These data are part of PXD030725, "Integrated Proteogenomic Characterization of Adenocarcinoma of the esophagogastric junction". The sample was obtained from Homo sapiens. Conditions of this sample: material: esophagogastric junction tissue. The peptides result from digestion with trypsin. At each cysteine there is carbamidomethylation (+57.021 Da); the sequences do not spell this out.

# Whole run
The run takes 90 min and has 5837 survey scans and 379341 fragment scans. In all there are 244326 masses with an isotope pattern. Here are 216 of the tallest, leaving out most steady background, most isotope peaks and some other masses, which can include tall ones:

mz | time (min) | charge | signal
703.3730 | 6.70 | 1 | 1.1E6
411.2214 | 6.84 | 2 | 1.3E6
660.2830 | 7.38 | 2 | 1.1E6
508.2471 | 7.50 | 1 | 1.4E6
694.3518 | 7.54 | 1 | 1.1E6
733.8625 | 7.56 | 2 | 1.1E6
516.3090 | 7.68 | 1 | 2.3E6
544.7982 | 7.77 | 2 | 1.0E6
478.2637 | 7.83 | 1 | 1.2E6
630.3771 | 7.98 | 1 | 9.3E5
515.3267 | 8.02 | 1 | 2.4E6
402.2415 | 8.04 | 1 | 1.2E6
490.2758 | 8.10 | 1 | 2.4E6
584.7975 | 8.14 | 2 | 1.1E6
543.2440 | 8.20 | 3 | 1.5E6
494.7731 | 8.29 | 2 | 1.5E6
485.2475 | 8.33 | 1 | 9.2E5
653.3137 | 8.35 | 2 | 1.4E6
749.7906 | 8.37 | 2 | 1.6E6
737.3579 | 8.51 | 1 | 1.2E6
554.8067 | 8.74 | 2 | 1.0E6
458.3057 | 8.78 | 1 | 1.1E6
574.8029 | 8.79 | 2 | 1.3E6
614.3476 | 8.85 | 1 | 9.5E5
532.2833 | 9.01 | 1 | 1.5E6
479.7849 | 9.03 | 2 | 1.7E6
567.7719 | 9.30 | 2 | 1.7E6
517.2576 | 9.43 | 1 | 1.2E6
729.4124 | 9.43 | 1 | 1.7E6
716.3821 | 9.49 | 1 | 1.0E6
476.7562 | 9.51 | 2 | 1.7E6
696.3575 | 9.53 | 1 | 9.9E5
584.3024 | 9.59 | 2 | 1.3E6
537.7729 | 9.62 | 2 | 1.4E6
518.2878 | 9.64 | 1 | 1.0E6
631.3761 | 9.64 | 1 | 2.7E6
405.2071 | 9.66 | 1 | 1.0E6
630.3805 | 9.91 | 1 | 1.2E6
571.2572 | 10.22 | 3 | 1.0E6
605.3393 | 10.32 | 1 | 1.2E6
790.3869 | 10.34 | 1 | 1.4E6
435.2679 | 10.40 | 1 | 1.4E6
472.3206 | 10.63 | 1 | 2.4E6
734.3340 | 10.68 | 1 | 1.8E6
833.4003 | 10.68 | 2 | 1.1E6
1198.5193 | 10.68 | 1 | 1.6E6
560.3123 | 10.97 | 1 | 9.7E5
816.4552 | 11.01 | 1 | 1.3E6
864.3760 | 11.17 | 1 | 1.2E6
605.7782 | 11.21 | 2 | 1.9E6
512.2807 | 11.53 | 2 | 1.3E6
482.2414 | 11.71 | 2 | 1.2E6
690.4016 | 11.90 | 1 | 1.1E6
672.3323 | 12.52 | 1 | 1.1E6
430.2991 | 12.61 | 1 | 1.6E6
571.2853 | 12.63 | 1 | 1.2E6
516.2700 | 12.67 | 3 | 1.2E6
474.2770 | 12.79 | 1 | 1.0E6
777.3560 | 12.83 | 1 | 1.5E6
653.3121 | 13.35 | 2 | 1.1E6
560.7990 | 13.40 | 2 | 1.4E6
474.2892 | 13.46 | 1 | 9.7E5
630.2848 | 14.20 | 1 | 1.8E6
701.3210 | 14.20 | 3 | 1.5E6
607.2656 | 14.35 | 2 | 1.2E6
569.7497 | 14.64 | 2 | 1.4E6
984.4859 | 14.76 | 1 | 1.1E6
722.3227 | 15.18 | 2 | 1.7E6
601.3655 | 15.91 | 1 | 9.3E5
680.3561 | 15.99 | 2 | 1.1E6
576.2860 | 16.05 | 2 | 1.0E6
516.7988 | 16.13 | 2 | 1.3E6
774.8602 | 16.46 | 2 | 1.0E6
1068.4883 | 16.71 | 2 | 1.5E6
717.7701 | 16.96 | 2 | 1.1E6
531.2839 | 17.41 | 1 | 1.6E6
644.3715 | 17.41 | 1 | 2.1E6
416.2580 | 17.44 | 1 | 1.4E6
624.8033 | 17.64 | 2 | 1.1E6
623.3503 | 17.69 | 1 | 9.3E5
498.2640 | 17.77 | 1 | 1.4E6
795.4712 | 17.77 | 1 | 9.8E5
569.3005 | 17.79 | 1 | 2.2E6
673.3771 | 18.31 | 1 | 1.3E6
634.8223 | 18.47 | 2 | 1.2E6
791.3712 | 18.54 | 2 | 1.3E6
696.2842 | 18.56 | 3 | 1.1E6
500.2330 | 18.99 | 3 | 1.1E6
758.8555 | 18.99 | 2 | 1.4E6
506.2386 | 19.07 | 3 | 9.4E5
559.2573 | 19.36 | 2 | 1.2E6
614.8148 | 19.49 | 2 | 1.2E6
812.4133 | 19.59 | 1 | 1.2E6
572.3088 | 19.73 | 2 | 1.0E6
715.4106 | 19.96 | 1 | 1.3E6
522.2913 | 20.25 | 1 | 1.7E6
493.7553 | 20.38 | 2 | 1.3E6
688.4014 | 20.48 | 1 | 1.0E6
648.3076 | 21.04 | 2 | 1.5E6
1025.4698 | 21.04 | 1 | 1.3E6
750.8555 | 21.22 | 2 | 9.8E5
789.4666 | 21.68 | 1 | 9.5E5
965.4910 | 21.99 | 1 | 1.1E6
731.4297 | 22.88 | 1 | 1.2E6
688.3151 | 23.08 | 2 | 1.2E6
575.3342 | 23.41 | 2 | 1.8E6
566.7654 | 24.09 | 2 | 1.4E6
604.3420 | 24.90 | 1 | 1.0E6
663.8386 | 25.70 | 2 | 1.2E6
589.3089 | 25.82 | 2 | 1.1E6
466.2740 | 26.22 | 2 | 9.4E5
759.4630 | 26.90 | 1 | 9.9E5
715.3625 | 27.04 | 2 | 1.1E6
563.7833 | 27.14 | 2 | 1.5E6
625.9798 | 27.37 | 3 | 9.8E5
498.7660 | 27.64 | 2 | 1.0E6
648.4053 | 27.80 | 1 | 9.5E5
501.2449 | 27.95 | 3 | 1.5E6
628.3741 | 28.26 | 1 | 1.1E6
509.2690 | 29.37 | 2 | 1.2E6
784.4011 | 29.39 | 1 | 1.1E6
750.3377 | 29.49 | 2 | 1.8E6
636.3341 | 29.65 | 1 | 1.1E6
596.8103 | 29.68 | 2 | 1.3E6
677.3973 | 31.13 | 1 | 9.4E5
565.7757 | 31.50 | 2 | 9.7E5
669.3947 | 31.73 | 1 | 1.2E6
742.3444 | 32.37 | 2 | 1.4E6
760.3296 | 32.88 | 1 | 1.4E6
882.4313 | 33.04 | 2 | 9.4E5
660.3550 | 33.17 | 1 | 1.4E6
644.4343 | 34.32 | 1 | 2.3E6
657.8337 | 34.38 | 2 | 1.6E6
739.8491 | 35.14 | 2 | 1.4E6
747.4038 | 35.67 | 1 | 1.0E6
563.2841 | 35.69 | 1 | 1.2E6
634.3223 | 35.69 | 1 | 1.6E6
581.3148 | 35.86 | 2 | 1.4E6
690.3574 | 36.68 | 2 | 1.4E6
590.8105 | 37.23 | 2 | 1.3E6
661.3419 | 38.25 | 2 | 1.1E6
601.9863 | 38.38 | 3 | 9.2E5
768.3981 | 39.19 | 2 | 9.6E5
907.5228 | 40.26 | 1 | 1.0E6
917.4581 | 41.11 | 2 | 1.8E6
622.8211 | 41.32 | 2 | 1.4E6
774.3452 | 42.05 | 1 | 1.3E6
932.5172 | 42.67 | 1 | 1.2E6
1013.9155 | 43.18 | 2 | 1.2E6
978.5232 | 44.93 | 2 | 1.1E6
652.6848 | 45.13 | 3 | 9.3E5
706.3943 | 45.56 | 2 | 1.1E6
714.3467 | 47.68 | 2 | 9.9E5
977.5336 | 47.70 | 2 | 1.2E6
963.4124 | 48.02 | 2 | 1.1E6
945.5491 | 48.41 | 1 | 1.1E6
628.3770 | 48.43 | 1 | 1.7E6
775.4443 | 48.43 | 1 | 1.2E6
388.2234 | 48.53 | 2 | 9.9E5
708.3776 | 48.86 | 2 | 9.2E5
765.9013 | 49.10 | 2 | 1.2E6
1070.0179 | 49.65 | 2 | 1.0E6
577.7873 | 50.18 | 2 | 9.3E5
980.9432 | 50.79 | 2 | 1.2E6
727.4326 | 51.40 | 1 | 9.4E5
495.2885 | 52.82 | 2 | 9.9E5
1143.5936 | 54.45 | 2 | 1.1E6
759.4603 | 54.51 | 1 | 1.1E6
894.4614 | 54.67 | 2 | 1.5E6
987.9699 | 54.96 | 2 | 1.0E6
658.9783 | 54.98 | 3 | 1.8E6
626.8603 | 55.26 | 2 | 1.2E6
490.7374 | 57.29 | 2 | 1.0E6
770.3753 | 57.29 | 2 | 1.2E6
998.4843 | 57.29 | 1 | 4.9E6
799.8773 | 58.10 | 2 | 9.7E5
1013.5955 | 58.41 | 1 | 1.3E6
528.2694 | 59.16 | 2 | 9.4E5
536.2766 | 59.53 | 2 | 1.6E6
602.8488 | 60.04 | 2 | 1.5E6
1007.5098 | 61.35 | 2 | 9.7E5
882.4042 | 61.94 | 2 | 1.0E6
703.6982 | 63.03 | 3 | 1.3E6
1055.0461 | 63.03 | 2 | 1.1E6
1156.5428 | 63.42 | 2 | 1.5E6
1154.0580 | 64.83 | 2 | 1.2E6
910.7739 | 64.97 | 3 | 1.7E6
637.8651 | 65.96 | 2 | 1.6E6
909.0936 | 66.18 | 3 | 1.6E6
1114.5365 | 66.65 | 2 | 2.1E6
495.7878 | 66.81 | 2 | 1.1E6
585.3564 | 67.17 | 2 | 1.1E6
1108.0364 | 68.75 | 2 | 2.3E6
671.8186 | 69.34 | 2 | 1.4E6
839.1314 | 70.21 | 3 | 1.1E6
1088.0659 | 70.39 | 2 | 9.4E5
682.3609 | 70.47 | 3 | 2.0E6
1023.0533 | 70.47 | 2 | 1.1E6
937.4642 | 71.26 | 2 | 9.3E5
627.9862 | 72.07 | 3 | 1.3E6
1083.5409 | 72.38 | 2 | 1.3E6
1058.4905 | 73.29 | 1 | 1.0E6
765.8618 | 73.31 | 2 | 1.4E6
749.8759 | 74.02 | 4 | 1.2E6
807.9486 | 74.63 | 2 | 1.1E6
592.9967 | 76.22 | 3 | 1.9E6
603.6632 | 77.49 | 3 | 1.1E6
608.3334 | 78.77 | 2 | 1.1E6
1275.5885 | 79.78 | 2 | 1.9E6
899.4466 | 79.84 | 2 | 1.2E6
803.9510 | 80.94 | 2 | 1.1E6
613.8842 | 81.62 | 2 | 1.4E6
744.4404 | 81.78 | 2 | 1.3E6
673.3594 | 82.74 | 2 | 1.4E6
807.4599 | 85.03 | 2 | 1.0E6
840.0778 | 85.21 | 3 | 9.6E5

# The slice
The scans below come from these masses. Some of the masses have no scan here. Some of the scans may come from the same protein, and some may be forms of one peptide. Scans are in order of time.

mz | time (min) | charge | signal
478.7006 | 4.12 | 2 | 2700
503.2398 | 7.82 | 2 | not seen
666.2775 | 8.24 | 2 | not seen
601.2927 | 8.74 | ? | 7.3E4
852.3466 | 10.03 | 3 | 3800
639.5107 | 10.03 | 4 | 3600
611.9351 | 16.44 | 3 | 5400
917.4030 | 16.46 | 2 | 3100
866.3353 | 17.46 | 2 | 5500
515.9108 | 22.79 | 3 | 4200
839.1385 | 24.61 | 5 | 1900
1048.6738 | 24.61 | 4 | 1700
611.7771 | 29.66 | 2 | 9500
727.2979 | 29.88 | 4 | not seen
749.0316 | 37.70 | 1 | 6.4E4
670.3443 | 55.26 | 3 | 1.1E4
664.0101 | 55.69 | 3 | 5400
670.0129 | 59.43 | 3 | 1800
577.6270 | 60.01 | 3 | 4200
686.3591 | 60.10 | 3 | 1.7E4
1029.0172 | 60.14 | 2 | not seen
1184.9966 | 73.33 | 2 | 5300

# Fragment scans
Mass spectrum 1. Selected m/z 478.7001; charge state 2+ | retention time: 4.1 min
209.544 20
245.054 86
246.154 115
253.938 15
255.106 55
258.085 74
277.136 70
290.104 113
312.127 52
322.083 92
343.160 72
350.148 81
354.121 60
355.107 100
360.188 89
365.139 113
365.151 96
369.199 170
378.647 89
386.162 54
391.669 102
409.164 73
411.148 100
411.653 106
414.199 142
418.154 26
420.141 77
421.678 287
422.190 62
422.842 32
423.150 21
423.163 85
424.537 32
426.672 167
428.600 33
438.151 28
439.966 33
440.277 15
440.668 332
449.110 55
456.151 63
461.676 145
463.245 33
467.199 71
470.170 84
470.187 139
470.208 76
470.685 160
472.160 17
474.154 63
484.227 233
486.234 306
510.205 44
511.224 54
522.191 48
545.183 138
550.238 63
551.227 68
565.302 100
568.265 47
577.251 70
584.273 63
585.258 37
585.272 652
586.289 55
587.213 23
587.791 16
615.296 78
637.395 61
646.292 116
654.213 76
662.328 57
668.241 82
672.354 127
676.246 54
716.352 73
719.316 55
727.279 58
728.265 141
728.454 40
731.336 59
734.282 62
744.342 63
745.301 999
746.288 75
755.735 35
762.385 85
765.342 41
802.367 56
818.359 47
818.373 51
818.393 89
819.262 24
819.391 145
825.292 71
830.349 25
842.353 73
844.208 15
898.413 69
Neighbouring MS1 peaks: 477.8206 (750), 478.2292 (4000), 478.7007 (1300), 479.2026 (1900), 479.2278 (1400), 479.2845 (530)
Match: NPCTDGHR (99%)
From: Stabilin-1 (STAB1, Q9NY15)
Ion assignments: [(745.301, "y6"), (585.272, "y5"), (421.678, "y7²⁺"), (484.227, "y4"), (369.199, "y3"), (470.685, "p-NH3²⁺ iso1"), (728.265, "y6-NH3"), (470.187, "p-NH3²⁺"), (355.107, "b3-NH3"), (668.241, "internal PCTDGH"), (842.353, "y7"), (467.199, "y4-NH3"), (456.151, "b4-NH3"), (354.121, "b3-H2O")]

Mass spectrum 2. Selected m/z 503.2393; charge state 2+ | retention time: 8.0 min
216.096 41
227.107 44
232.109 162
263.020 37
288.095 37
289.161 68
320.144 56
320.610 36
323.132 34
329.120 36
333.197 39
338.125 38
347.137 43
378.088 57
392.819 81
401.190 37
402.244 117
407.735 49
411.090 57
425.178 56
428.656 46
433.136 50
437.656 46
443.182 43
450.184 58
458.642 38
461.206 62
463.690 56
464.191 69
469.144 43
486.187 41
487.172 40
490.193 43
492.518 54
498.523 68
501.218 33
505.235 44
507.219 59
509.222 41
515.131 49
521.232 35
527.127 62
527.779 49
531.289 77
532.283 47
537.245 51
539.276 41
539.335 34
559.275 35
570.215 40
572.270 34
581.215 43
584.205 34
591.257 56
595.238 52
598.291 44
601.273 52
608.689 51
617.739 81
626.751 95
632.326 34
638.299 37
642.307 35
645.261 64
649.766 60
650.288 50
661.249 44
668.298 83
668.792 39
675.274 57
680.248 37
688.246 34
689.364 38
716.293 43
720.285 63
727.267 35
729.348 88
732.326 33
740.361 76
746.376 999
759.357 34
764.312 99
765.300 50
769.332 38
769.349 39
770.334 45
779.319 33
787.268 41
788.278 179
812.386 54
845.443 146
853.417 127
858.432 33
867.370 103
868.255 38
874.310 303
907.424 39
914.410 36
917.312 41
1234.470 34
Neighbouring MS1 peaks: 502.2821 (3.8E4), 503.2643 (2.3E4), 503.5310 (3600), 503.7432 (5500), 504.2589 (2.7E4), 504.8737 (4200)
Match: CVSQEGVAR (99%)
From: Stabilin-1 (STAB1, Q9NY15)
Ion assignments: [(746.376, "y7"), (232.109, "a2"), (845.443, "y8"), (402.244, "y4"), (729.348, "y7-NH3"), (531.289, "y5"), (347.137, "b3")]

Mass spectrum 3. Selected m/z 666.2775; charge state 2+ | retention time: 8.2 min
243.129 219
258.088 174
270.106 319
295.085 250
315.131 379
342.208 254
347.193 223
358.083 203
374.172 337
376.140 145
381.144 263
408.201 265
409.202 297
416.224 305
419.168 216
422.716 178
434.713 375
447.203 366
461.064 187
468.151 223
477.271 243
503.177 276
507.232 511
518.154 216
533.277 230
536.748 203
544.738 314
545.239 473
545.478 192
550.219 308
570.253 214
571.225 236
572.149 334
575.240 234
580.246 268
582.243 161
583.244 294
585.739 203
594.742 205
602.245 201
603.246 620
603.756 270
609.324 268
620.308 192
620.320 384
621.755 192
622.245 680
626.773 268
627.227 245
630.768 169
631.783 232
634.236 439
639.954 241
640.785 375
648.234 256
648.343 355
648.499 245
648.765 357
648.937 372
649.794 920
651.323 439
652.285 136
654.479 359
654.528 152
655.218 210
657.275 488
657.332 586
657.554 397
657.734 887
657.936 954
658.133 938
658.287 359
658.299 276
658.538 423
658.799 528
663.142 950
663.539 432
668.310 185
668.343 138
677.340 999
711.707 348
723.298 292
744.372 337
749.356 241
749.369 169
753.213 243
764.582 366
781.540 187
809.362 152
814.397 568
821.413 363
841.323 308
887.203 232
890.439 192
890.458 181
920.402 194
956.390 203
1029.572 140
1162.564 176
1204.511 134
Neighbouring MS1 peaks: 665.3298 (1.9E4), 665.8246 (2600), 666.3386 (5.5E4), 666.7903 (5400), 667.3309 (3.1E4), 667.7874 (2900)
Match: AGN[Deamidated]GGCHGLATCR (98%)
From: Stabilin-1 (STAB1, Q9NY15)
Ion assignments: [(677.340, "y6"), (622.245, "y12-NH3²⁺"), (814.397, "y7"), (507.232, "y4"), (657.275, "p-H2O²⁺"), (620.320, "y5"), (544.738, "y10²⁺"), (627.227, "a7"), (419.168, "y3-NH3"), (655.218, "b7"), (602.245, "y11²⁺"), (621.755, "y12-H2O²⁺"), (630.768, "y12²⁺")]

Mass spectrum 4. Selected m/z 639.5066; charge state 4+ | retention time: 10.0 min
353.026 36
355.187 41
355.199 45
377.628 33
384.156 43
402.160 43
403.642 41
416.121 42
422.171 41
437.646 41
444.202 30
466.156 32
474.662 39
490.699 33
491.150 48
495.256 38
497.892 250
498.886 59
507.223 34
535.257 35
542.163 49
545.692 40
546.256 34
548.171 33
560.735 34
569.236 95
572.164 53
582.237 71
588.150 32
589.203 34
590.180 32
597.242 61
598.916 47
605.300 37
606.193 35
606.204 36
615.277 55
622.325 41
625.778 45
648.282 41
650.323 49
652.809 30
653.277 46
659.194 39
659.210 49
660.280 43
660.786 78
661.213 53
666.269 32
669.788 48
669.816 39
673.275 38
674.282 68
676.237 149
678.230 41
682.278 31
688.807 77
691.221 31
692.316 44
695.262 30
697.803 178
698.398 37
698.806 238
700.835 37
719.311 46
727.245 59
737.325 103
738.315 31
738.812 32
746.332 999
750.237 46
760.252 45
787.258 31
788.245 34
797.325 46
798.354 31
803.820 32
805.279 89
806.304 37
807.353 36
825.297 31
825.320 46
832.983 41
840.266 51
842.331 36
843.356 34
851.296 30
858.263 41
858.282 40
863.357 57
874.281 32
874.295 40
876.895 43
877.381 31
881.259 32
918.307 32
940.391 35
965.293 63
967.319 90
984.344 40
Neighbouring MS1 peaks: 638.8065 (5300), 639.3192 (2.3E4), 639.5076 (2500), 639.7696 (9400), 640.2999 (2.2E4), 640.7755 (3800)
Match: GGCSENAECVPGSLGTHHCTCHK (90%)
From: Stabilin-1 (STAB1, Q9NY15)
Ion assignments: [(746.332, "y13²⁺"), (497.892, "y13³⁺"), (697.803, "y12²⁺"), (676.237, "b7"), (737.325, "y13-H2O²⁺"), (569.236, "y9²⁺"), (805.279, "b8"), (660.786, "y11-NH3²⁺"), (688.807, "y12-H2O²⁺"), (965.293, "b9"), (659.210, "b7-NH3"), (491.150, "b5"), (825.320, "y6-NH3"), (355.199, "internal PGSL"), (625.778, "y10²⁺"), (660.280, "y11-H2O²⁺"), (402.160, "internal SENA"), (842.331, "y6"), (940.391, "y16²⁺"), (560.735, "y9-NH3²⁺"), (788.245, "b8-NH3"), (787.258, "b8-H2O"), (444.202, "y3")]

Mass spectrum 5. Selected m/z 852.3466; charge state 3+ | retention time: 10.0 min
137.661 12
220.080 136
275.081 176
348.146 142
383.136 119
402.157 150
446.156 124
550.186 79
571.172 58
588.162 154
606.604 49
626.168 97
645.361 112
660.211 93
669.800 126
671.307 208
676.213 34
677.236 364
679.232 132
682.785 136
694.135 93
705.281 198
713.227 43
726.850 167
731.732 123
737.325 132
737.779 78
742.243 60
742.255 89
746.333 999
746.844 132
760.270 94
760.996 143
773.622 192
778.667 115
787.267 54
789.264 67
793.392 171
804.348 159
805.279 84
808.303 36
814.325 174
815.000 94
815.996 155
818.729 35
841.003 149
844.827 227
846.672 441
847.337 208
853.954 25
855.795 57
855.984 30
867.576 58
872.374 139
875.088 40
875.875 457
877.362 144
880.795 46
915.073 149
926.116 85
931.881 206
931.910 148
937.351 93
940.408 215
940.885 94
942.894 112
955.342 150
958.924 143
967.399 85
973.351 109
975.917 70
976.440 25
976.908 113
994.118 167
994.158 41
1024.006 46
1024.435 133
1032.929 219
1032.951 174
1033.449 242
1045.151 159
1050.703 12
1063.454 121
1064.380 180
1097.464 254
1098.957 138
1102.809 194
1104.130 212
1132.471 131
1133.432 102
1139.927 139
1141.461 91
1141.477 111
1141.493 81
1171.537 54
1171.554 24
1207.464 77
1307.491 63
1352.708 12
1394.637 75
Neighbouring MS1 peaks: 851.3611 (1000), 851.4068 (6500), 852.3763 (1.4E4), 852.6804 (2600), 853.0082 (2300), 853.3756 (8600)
The same neutral mass as scan 4, at another charge and at about the same time. Recurring here: scan 4's b8, y13²⁺ and y16²⁺.
Match: GGCSENAECVPGSLGTHHCTCHK (90%)
From: Stabilin-1 (STAB1, Q9NY15)
Ion assignments: [(746.333, "y13²⁺"), (875.875, "y15²⁺"), (846.672, "p-NH3³⁺"), (1097.464, "y19²⁺"), (1033.449, "y18²⁺ iso1"), (940.408, "y16²⁺"), (931.881, "y16-NH3²⁺"), (705.281, "y5"), (1064.380, "b10"), (275.081, "b3"), (1032.951, "y18²⁺"), (1024.435, "y18-NH3²⁺"), (737.325, "y13-H2O²⁺"), (1132.471, "y20-NH3²⁺"), (967.399, "y17-NH3²⁺"), (805.279, "b8"), (975.917, "y17²⁺"), (787.267, "b8-H2O")]

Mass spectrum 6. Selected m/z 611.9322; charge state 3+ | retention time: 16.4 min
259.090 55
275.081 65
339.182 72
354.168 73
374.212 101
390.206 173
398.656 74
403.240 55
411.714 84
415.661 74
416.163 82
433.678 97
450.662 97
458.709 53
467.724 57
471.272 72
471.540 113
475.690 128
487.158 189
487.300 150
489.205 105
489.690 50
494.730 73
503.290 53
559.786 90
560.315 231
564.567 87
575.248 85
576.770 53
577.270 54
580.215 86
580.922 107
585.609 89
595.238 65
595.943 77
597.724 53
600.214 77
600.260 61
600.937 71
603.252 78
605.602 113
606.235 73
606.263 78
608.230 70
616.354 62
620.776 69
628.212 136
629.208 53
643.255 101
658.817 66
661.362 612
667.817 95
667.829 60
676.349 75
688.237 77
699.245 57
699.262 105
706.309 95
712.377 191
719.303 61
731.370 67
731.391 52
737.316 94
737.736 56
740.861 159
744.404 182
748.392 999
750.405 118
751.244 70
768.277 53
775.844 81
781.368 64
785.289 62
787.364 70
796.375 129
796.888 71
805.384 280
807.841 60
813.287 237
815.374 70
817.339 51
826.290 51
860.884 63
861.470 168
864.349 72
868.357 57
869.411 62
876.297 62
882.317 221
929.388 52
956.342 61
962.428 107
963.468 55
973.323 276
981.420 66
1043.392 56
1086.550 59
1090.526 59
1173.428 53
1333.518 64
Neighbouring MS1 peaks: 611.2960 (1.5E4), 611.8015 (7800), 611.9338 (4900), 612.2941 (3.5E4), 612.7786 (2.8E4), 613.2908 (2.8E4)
Match: GGCSEHANCLSTGLNTR (99%)
From: Stabilin-1 (STAB1, Q9NY15)
Ion assignments: [(748.392, "y7"), (661.362, "y6"), (973.323, "b9"), (813.287, "b8"), (560.315, "y5"), (487.158, "b9²⁺"), (390.206, "y3"), (861.470, "y8"), (628.212, "b6"), (606.263, "p-NH3³⁺"), (600.214, "a6"), (731.370, "y7-NH3"), (275.081, "b3"), (785.289, "a8"), (699.245, "b7"), (503.290, "y4"), (1173.428, "b11")]

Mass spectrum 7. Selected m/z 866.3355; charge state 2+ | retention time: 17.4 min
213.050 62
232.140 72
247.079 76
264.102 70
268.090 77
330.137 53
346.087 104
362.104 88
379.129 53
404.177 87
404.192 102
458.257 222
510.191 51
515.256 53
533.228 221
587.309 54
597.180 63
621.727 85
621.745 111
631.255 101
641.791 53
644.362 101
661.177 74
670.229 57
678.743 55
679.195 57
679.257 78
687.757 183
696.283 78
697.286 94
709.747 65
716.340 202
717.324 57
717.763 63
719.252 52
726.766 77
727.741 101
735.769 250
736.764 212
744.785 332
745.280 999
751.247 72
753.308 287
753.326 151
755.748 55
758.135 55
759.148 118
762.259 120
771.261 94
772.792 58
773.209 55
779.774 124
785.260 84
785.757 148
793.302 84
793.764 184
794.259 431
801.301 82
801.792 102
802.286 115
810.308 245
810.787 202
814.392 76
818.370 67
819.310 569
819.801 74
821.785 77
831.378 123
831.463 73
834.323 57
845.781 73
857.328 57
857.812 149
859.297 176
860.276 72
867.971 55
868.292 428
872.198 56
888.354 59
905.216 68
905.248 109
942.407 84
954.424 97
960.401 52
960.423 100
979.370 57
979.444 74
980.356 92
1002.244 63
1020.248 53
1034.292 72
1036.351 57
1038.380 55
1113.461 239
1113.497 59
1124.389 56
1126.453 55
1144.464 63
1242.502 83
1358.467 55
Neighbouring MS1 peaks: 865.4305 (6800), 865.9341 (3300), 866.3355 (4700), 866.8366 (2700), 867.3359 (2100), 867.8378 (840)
Match: AGNSCECSLGYEGDGR (99%)
From: Stabilin-1 (STAB1, Q9NY15)
Ion assignments: [(745.280, "y13²⁺"), (753.308, "y7"), (1113.461, "y10"), (533.228, "y5"), (736.764, "y13-NH3²⁺"), (857.812, "p-NH3²⁺"), (621.745, "y11²⁺"), (404.192, "y4"), (793.302, "y14-H2O²⁺"), (1242.502, "y11"), (696.283, "y6"), (679.257, "y6-NH3"), (232.140, "y2"), (857.328, "p-H2O²⁺"), (979.370, "b9"), (330.137, "b4")]

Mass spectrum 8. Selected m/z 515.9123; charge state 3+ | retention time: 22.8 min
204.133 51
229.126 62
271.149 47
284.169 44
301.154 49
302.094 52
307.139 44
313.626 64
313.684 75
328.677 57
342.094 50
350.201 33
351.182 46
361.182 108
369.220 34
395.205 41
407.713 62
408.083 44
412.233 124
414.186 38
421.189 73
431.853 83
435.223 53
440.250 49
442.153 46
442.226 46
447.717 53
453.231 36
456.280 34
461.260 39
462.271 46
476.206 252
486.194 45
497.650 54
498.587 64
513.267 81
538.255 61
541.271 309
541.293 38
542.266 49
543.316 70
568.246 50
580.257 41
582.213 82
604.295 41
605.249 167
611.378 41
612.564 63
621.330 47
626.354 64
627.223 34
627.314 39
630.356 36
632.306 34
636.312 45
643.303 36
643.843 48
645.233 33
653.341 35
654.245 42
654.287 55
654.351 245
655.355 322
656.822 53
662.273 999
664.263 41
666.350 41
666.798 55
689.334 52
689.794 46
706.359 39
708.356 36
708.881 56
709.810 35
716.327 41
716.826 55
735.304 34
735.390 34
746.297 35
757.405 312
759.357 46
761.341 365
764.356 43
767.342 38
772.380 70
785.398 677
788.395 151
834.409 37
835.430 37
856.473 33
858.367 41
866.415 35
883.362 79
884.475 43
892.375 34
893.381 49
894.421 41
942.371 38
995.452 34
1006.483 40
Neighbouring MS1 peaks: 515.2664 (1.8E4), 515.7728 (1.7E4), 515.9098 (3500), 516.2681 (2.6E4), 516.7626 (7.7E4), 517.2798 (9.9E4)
Match: [Delta:H(2)C(2)]-TRAGELMVGEDDAR (70%); or another sequence or form (30%)
From: Stabilin-1 (STAB1, Q9NY15), if the peptide is right
Ion assignments: [(662.273, "y6"), (785.398, "b7"), (761.341, "y7"), (757.405, "a7"), (541.271, "b5"), (476.206, "y4"), (654.351, "b6"), (605.249, "y5"), (412.233, "b4"), (361.182, "y3"), (229.126, "y2-NH3"), (284.169, "b2"), (884.475, "b8"), (395.205, "b4-NH3"), (892.375, "y8"), (856.473, "a8")]

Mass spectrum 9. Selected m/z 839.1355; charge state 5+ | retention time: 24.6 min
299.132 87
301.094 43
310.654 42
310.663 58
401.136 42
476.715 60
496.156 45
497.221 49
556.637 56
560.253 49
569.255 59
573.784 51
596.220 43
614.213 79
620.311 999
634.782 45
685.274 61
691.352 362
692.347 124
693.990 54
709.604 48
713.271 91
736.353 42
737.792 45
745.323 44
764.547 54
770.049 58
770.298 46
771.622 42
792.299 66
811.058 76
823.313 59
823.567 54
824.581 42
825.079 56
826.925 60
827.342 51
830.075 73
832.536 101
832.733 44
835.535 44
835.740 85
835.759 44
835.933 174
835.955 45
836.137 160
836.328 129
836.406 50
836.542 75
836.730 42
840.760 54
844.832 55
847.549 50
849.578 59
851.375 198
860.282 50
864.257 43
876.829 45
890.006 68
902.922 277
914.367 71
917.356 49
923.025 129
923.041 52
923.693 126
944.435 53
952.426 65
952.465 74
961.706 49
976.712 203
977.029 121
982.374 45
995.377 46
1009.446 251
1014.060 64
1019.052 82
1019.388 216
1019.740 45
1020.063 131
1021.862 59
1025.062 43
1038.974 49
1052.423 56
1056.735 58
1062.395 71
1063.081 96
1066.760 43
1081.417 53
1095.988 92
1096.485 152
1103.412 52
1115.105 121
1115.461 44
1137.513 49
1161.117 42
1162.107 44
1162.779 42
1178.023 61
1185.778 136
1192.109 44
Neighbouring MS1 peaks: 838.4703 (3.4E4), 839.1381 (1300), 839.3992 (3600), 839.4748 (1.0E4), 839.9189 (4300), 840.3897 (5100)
Match: HGEQCQEDCGCVHGLCDNRPGSGGVCQQGTCAPGFSGR (90%)
From: Stabilin-1 (STAB1, Q9NY15)
Ion assignments: [(620.311, "y6"), (691.352, "y7"), (1009.446, "y10"), (1019.388, "b27³⁺ iso1"), (851.375, "y8"), (923.025, "b25³⁺"), (299.132, "internal PGSG"), (835.740, "p-NH3⁵⁺"), (1019.052, "b27³⁺"), (890.006, "b24³⁺"), (952.426, "y9"), (476.715, "y9²⁺"), (1021.862, "b17²⁺"), (569.255, "y11²⁺"), (310.663, "y6²⁺"), (560.253, "y11-H2O²⁺"), (1137.513, "y11"), (835.535, "p-H2O⁵⁺"), (771.622, "b19³⁺")]

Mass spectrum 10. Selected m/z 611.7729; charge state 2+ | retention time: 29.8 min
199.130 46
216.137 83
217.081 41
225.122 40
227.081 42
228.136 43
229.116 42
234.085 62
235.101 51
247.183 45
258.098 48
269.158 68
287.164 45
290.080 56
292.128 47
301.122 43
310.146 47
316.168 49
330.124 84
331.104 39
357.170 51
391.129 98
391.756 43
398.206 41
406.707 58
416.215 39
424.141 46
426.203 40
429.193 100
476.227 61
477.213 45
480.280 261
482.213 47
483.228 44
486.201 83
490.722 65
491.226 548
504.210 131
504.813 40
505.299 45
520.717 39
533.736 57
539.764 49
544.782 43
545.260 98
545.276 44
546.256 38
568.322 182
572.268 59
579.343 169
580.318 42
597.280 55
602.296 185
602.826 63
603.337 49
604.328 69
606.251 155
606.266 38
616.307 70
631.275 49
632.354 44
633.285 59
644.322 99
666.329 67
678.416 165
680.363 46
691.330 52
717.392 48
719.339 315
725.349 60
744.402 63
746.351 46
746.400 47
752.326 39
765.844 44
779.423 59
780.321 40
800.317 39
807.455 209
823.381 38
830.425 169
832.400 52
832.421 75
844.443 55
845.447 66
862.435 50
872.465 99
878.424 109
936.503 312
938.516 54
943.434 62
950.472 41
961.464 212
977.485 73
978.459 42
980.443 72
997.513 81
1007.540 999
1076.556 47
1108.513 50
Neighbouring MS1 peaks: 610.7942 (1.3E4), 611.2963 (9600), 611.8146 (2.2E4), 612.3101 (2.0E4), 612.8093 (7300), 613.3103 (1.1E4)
Match: TCELLDPCSK (99%)
From: Stabilin-1 (STAB1, Q9NY15)
Ion assignments: [(491.226, "y4"), (719.339, "y6"), (961.464, "y8"), (606.251, "y5"), (504.210, "b4"), (391.129, "b3"), (486.201, "b4-H2O"), (216.137, "y2-H2O"), (832.421, "y7")]
Apparently also in the isolation window: SKAEEVVSFVK (2+), giving b4 416.215, y4 480.280, b6 644.322, y6 678.416, y7 807.455, b8 830.425, y8 936.503, b9 977.485, y9 1007.540, b10 1076.556

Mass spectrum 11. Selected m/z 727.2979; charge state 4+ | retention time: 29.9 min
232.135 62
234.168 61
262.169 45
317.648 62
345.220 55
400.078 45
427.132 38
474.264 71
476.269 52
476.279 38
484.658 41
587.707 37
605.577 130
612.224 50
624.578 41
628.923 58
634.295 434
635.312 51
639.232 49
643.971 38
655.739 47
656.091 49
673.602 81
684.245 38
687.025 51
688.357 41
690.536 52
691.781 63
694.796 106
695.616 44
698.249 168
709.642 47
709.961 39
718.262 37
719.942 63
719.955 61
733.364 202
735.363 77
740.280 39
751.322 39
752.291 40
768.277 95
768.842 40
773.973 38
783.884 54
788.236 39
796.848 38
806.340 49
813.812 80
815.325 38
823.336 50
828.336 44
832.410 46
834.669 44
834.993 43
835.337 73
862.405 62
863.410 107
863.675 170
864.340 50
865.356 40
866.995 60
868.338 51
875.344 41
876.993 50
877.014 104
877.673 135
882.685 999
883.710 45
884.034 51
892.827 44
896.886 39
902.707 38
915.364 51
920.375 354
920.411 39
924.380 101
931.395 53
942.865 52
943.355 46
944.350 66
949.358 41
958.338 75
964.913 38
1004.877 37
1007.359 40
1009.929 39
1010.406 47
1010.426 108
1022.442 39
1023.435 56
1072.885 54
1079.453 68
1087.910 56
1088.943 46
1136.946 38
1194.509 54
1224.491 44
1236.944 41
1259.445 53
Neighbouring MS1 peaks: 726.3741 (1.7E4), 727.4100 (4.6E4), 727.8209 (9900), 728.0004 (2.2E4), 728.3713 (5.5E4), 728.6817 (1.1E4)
Match: FLGSGECHCHEGFHGTACEVCELGR (99%)
From: Stabilin-1 (STAB1, Q9NY15)
Ion assignments: [(882.685, "y23³⁺"), (634.295, "y5"), (920.375, "y24³⁺"), (733.364, "y6"), (863.675, "y22³⁺"), (694.796, "y12²⁺"), (673.602, "y17³⁺"), (474.264, "y4"), (317.648, "y5²⁺"), (862.405, "y7"), (628.923, "b17³⁺"), (345.220, "y3"), (1194.509, "y10"), (942.865, "b17²⁺"), (690.536, "y24⁴⁺"), (828.336, "b14²⁺"), (834.669, "y21³⁺"), (751.322, "b7"), (1009.929, "y17²⁺"), (1022.442, "y8"), (796.848, "y14²⁺"), (1136.946, "b20²⁺")]

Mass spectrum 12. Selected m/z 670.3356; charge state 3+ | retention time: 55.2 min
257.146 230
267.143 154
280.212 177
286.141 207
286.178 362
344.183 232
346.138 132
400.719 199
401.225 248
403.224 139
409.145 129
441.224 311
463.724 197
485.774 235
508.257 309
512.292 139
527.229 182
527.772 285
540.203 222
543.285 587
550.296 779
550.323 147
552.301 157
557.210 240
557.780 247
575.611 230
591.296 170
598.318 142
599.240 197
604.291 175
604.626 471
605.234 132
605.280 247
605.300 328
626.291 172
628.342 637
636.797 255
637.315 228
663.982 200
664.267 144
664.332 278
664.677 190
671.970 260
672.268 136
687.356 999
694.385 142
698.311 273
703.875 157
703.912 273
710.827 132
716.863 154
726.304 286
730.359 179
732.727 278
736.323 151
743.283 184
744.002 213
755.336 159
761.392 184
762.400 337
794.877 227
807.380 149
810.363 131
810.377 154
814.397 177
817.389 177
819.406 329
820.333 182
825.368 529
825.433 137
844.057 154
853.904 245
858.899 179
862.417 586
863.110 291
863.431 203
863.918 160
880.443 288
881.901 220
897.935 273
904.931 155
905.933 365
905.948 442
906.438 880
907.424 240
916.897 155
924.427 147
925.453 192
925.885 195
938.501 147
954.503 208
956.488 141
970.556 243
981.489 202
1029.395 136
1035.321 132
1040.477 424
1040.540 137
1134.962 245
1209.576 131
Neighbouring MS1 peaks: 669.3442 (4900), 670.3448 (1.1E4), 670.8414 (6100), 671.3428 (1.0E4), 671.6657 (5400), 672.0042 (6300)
Match: VVSSDHEAVN[Deamidated]GILHFIDR (99%)
From: Stabilin-1 (STAB1, Q9NY15)
Ion assignments: [(687.356, "y5"), (906.438, "b9-H2O"), (550.296, "y4"), (628.342, "y11²⁺"), (543.285, "y9²⁺"), (862.417, "y15²⁺"), (825.368, "b8"), (905.933, "y16²⁺"), (286.178, "b3"), (605.300, "b12²⁺"), (664.332, "p-H2O³⁺"), (853.904, "y15-NH3²⁺"), (970.556, "y8"), (485.774, "y8²⁺"), (344.183, "y5²⁺"), (637.315, "y17³⁺"), (794.877, "b15-H2O²⁺"), (286.141, "internal AVN[Deamidated]"), (400.719, "y6²⁺"), (664.677, "p-NH3³⁺"), (761.392, "y13²⁺"), (730.359, "b14²⁺"), (604.291, "y16³⁺"), (267.143, "y4-NH3²⁺"), (810.377, "y14-NH3²⁺"), (736.323, "b7-H2O"), (924.427, "b9"), (403.224, "y3"), (1209.576, "b12")]

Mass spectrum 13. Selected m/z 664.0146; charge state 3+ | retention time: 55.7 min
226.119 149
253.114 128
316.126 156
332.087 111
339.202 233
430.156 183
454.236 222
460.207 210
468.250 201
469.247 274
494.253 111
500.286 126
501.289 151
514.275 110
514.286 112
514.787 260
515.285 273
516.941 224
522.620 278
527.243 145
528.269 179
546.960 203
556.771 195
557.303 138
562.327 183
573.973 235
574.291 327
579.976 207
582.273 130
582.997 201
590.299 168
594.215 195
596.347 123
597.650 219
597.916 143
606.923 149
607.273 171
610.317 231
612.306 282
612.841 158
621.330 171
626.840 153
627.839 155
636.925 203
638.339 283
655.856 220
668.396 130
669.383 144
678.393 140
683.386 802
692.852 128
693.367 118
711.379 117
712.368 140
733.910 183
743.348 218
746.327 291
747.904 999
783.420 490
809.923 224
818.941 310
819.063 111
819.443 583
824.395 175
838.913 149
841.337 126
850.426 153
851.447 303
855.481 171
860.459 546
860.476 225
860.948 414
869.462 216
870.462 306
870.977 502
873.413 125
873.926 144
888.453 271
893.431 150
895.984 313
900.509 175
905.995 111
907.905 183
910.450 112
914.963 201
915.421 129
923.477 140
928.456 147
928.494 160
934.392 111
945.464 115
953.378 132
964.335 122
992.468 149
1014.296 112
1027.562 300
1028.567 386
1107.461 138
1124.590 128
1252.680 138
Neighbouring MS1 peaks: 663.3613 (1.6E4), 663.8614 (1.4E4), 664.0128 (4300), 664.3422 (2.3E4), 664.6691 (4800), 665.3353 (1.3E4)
Match: ELLQHHGLVPQIEAATAY (99%)
From: Stabilin-1 (STAB1, Q9NY15)
Ion assignments: [(747.904, "b13²⁺"), (683.386, "b12²⁺"), (819.443, "b15²⁺ iso1"), (860.459, "b16-H2O²⁺"), (783.420, "b14²⁺"), (860.948, "b16-NH3²⁺"), (1028.567, "b9 iso1"), (895.984, "b17-H2O²⁺"), (818.941, "b15²⁺"), (1027.562, "b9"), (339.202, "internal PQI"), (610.317, "internal PQIEAA"), (809.923, "b15-H2O²⁺"), (869.462, "b16²⁺"), (607.273, "y6-H2O"), (621.330, "b5"), (928.494, "b8"), (626.840, "b11²⁺"), (1252.680, "b11"), (253.114, "y2"), (945.464, "y9-H2O"), (514.286, "b9²⁺")]

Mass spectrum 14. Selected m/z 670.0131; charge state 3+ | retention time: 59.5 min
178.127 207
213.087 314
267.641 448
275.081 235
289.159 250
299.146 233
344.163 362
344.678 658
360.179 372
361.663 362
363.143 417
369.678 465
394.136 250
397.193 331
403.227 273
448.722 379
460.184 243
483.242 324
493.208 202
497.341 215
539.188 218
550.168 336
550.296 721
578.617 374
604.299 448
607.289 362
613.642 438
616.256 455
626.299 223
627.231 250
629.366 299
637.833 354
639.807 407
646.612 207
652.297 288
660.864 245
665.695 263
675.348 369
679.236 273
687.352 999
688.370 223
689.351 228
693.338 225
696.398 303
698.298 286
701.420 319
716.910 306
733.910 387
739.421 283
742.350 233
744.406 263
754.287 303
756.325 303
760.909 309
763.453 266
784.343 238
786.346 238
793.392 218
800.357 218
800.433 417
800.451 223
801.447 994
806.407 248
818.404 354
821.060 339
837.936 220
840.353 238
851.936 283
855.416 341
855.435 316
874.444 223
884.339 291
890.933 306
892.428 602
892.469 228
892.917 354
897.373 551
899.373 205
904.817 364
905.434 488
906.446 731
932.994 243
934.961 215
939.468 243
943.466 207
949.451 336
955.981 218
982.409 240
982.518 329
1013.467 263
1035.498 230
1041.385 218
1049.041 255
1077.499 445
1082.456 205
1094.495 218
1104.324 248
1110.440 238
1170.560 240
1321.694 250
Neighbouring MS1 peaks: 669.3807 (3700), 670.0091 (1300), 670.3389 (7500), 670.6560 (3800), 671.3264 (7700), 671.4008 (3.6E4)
Relative to scan 12, this peptide measures about 0.97 Da lighter. Recurring here: scan 12's y3, y4 and y5. Shifted by that mass, divided by the ion's charge: scan 12's y13²⁺ to 760.909, y16²⁺ to 905.434.
Match: VVSSDHEAVNGILHFIDR (90%)
From: Stabilin-1 (STAB1, Q9NY15)
Ion assignments: [(687.352, "y5"), (906.446, "b9-H2O"), (550.296, "y4"), (905.434, "y16²⁺"), (1077.499, "b11-H2O"), (800.433, "y6"), (607.289, "b6-H2O"), (818.404, "y14²⁺"), (760.909, "y13²⁺"), (403.227, "y3"), (1321.694, "b13")]

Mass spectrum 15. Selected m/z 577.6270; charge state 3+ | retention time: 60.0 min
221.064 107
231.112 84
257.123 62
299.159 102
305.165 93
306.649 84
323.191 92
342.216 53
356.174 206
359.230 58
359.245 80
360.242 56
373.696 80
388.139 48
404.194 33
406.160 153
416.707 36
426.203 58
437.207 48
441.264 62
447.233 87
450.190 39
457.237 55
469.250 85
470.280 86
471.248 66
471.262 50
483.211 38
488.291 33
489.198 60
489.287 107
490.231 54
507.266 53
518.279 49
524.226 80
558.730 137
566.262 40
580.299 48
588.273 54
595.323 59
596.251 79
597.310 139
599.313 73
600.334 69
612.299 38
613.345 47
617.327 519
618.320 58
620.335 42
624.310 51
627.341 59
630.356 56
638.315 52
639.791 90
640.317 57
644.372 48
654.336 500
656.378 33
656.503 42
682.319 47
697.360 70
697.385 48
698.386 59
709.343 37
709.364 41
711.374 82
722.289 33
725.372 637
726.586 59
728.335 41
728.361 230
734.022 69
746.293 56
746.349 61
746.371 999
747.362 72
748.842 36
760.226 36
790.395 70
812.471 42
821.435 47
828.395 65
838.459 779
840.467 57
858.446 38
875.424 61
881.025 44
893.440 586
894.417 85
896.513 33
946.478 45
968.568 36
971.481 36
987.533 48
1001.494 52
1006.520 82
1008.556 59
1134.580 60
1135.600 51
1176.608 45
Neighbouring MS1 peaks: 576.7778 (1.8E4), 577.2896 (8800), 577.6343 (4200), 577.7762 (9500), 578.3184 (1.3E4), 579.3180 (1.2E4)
Match: AHFLQGALFEEELAR (99%)
From: Stabilin-1 (STAB1, Q9NY15)
Ion assignments: [(746.371, "y6"), (838.459, "b8"), (725.372, "b7"), (893.440, "y7"), (617.327, "y5"), (654.336, "b6"), (728.361, "y6-H2O"), (356.174, "b3"), (406.160, "internal FEE"), (597.310, "b5"), (299.159, "b5²⁺"), (470.280, "y4-H2O"), (469.250, "b4"), (1006.520, "y8"), (359.245, "y3"), (599.313, "y5-H2O"), (257.123, "internal QGA"), (441.264, "a4"), (875.424, "y7-H2O"), (1134.580, "y10"), (342.216, "y3-NH3"), (471.262, "y4-NH3"), (580.299, "b5-NH3"), (821.435, "b8-NH3"), (488.291, "y4")]

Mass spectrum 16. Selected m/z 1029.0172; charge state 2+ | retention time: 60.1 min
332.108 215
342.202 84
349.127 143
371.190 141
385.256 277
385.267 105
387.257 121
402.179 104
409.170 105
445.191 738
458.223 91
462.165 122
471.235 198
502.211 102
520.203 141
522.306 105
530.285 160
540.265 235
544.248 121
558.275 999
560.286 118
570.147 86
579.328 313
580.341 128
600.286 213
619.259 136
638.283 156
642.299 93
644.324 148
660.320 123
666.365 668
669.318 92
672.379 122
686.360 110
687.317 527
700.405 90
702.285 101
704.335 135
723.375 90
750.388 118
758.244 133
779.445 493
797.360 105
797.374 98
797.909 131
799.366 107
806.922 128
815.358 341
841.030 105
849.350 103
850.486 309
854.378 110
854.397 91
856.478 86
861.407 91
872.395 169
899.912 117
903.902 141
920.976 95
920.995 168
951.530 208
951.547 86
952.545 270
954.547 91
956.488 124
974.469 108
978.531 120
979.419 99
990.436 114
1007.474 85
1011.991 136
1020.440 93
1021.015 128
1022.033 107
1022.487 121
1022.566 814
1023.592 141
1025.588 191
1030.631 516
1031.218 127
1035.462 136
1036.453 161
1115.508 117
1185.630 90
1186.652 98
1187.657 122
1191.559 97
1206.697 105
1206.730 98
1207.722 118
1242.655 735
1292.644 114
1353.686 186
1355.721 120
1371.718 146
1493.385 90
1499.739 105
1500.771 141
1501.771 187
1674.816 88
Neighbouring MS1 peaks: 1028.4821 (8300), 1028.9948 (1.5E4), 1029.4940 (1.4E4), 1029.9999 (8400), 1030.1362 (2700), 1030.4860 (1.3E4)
Match: SEDLLEQGYATALSGHPLR (99%)
From: Stabilin-1 (STAB1, Q9NY15)
Ion assignments: [(558.275, "b5"), (1022.566, "y10"), (445.191, "b4"), (1242.655, "y12"), (666.365, "y6"), (687.317, "b6"), (779.445, "y7"), (579.328, "y5"), (850.486, "y8"), (385.256, "y3"), (540.265, "b5-H2O"), (332.108, "b3"), (951.530, "y9"), (1353.686, "y13-NH3"), (872.395, "b8"), (371.190, "internal LEQ"), (1035.462, "b9"), (797.909, "y15-H2O²⁺"), (806.922, "y15²⁺"), (750.388, "y14²⁺"), (522.306, "y4"), (1499.739, "y14"), (797.374, "b7-H2O"), (920.976, "y17²⁺"), (854.397, "b8-H2O"), (1185.630, "y11"), (342.202, "internal DLL")]

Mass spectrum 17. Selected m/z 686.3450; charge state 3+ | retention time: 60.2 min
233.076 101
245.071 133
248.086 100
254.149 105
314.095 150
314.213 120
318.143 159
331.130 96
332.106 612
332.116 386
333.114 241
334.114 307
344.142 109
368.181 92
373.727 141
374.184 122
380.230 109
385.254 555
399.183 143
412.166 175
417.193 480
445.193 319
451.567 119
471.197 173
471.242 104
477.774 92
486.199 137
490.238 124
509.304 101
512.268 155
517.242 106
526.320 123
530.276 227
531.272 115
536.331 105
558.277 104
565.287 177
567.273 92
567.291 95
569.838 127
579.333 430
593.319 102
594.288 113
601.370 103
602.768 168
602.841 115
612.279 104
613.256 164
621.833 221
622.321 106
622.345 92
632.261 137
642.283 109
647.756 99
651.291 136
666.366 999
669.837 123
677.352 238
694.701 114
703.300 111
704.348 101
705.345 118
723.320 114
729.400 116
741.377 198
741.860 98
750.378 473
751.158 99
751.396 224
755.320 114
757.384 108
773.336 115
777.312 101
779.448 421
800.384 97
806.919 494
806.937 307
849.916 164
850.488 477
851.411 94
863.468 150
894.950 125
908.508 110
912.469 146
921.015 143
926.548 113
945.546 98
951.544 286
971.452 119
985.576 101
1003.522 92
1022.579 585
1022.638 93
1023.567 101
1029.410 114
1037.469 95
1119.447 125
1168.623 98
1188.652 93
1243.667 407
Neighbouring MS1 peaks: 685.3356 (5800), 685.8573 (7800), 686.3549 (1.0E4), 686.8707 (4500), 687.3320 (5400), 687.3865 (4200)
Same neutral mass as scan 16, in a different charge state and at about the same time. Recurring here: that scan's y5, y6, y7, y8, y9, y10, y14²⁺ and y15²⁺.
Match: SEDLLEQGYATALSGHPLR (99%)
From: Stabilin-1 (STAB1, Q9NY15)
Ion assignments: [(666.366, "y6"), (332.106, "b3"), (1022.579, "y10"), (385.254, "y3"), (806.919, "y15²⁺"), (850.488, "y8"), (750.378, "y14²⁺"), (579.333, "y5"), (779.448, "y7"), (445.193, "b4"), (951.544, "y9"), (677.352, "y13-NH3²⁺"), (621.833, "y12²⁺"), (741.377, "y14-H2O²⁺"), (314.095, "b3-H2O"), (863.468, "y16²⁺"), (912.469, "y17-NH3²⁺"), (471.242, "internal EDLL"), (558.277, "b5"), (593.319, "y11²⁺"), (741.860, "y14-NH3²⁺"), (1168.623, "y11-NH3")]

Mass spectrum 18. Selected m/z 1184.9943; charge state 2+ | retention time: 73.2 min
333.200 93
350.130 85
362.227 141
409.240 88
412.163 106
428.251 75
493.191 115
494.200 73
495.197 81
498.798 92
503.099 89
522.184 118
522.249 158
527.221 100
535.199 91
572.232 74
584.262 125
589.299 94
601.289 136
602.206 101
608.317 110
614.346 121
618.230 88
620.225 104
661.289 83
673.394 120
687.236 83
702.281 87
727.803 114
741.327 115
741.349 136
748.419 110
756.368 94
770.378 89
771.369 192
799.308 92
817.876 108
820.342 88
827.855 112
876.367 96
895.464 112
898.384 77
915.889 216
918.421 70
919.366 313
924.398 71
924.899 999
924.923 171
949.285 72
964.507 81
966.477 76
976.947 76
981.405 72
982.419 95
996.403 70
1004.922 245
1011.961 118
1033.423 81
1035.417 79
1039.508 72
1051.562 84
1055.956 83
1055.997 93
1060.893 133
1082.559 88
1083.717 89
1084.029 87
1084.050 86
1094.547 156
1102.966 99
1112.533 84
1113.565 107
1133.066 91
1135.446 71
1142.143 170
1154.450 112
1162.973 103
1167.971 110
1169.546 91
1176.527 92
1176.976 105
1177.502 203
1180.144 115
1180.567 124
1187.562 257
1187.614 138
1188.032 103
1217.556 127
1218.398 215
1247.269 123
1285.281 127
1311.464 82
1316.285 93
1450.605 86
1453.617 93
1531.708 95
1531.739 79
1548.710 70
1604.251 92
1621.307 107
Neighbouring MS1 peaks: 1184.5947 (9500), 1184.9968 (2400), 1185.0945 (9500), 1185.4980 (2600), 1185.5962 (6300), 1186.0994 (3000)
Match: VCTCPPGFGGDGFSCYGDIFR (90%)
From: Stabilin-1 (STAB1, Q9NY15)
Ion assignments: [(924.899, "y17²⁺"), (919.366, "b8"), (1004.922, "y18²⁺"), (915.889, "y17-H2O²⁺"), (827.855, "y15²⁺"), (412.163, "internal CPPG"), (876.367, "y16²⁺"), (589.299, "y5-H2O"), (770.378, "y6"), (618.230, "b5"), (1450.605, "y13"), (1033.423, "b10"), (1135.446, "y20²⁺"), (996.403, "y18-NH3²⁺")]

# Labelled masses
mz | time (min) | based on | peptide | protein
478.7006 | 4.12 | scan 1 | NPCTDGHR | STAB1
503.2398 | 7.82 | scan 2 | CVSQEGVAR | STAB1
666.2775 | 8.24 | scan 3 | AGN[Deamidated]GGCHGLATCR | STAB1
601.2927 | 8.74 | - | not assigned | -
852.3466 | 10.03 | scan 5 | GGCSENAECVPGSLGTHHCTCHK | STAB1
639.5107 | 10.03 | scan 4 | GGCSENAECVPGSLGTHHCTCHK | STAB1
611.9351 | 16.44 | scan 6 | GGCSEHANCLSTGLNTR | STAB1
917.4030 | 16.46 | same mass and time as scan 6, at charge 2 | GGCSEHANCLSTGLNTR | STAB1
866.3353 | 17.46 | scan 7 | AGNSCECSLGYEGDGR | STAB1
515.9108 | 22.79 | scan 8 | [Delta:H(2)C(2)]-TRAGELMVGEDDAR (uncertain) | STAB1, if the peptide is right
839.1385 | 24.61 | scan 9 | HGEQCQEDCGCVHGLCDNRPGSGGVCQQGTCAPGFSGR | STAB1
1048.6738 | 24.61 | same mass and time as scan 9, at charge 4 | HGEQCQEDCGCVHGLCDNRPGSGGVCQQGTCAPGFSGR | STAB1
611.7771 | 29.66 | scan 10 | TCELLDPCSK | STAB1
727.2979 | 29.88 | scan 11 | FLGSGECHCHEGFHGTACEVCELGR | STAB1
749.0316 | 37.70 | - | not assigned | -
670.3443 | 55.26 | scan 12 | VVSSDHEAVN[Deamidated]GILHFIDR | STAB1
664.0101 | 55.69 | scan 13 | ELLQHHGLVPQIEAATAY | STAB1
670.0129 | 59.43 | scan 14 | VVSSDHEAVNGILHFIDR | STAB1
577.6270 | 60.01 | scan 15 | AHFLQGALFEEELAR | STAB1
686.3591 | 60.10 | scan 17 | SEDLLEQGYATALSGHPLR | STAB1
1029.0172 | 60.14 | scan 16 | SEDLLEQGYATALSGHPLR | STAB1
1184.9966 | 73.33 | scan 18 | VCTCPPGFGGDGFSCYGDIFR | STAB1

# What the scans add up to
- Scans 1, 2, 3, 4, 5, 6, 7, 9, 10, 11, 12, 13, 14, 15, 16, 17 and 18: 14 peptides of Stabilin-1 (STAB1, Q9NY15). These scans cover residues 776-813, 837-845, 871-893, 953-965, 973-993, 1054-1068, 1146-1163, 1350-1374, 1537-1546, 1655-1673, 1689-1706, 2072-2087 and 2134-2158 of its 2570 residues. Scan 8 may belong here too.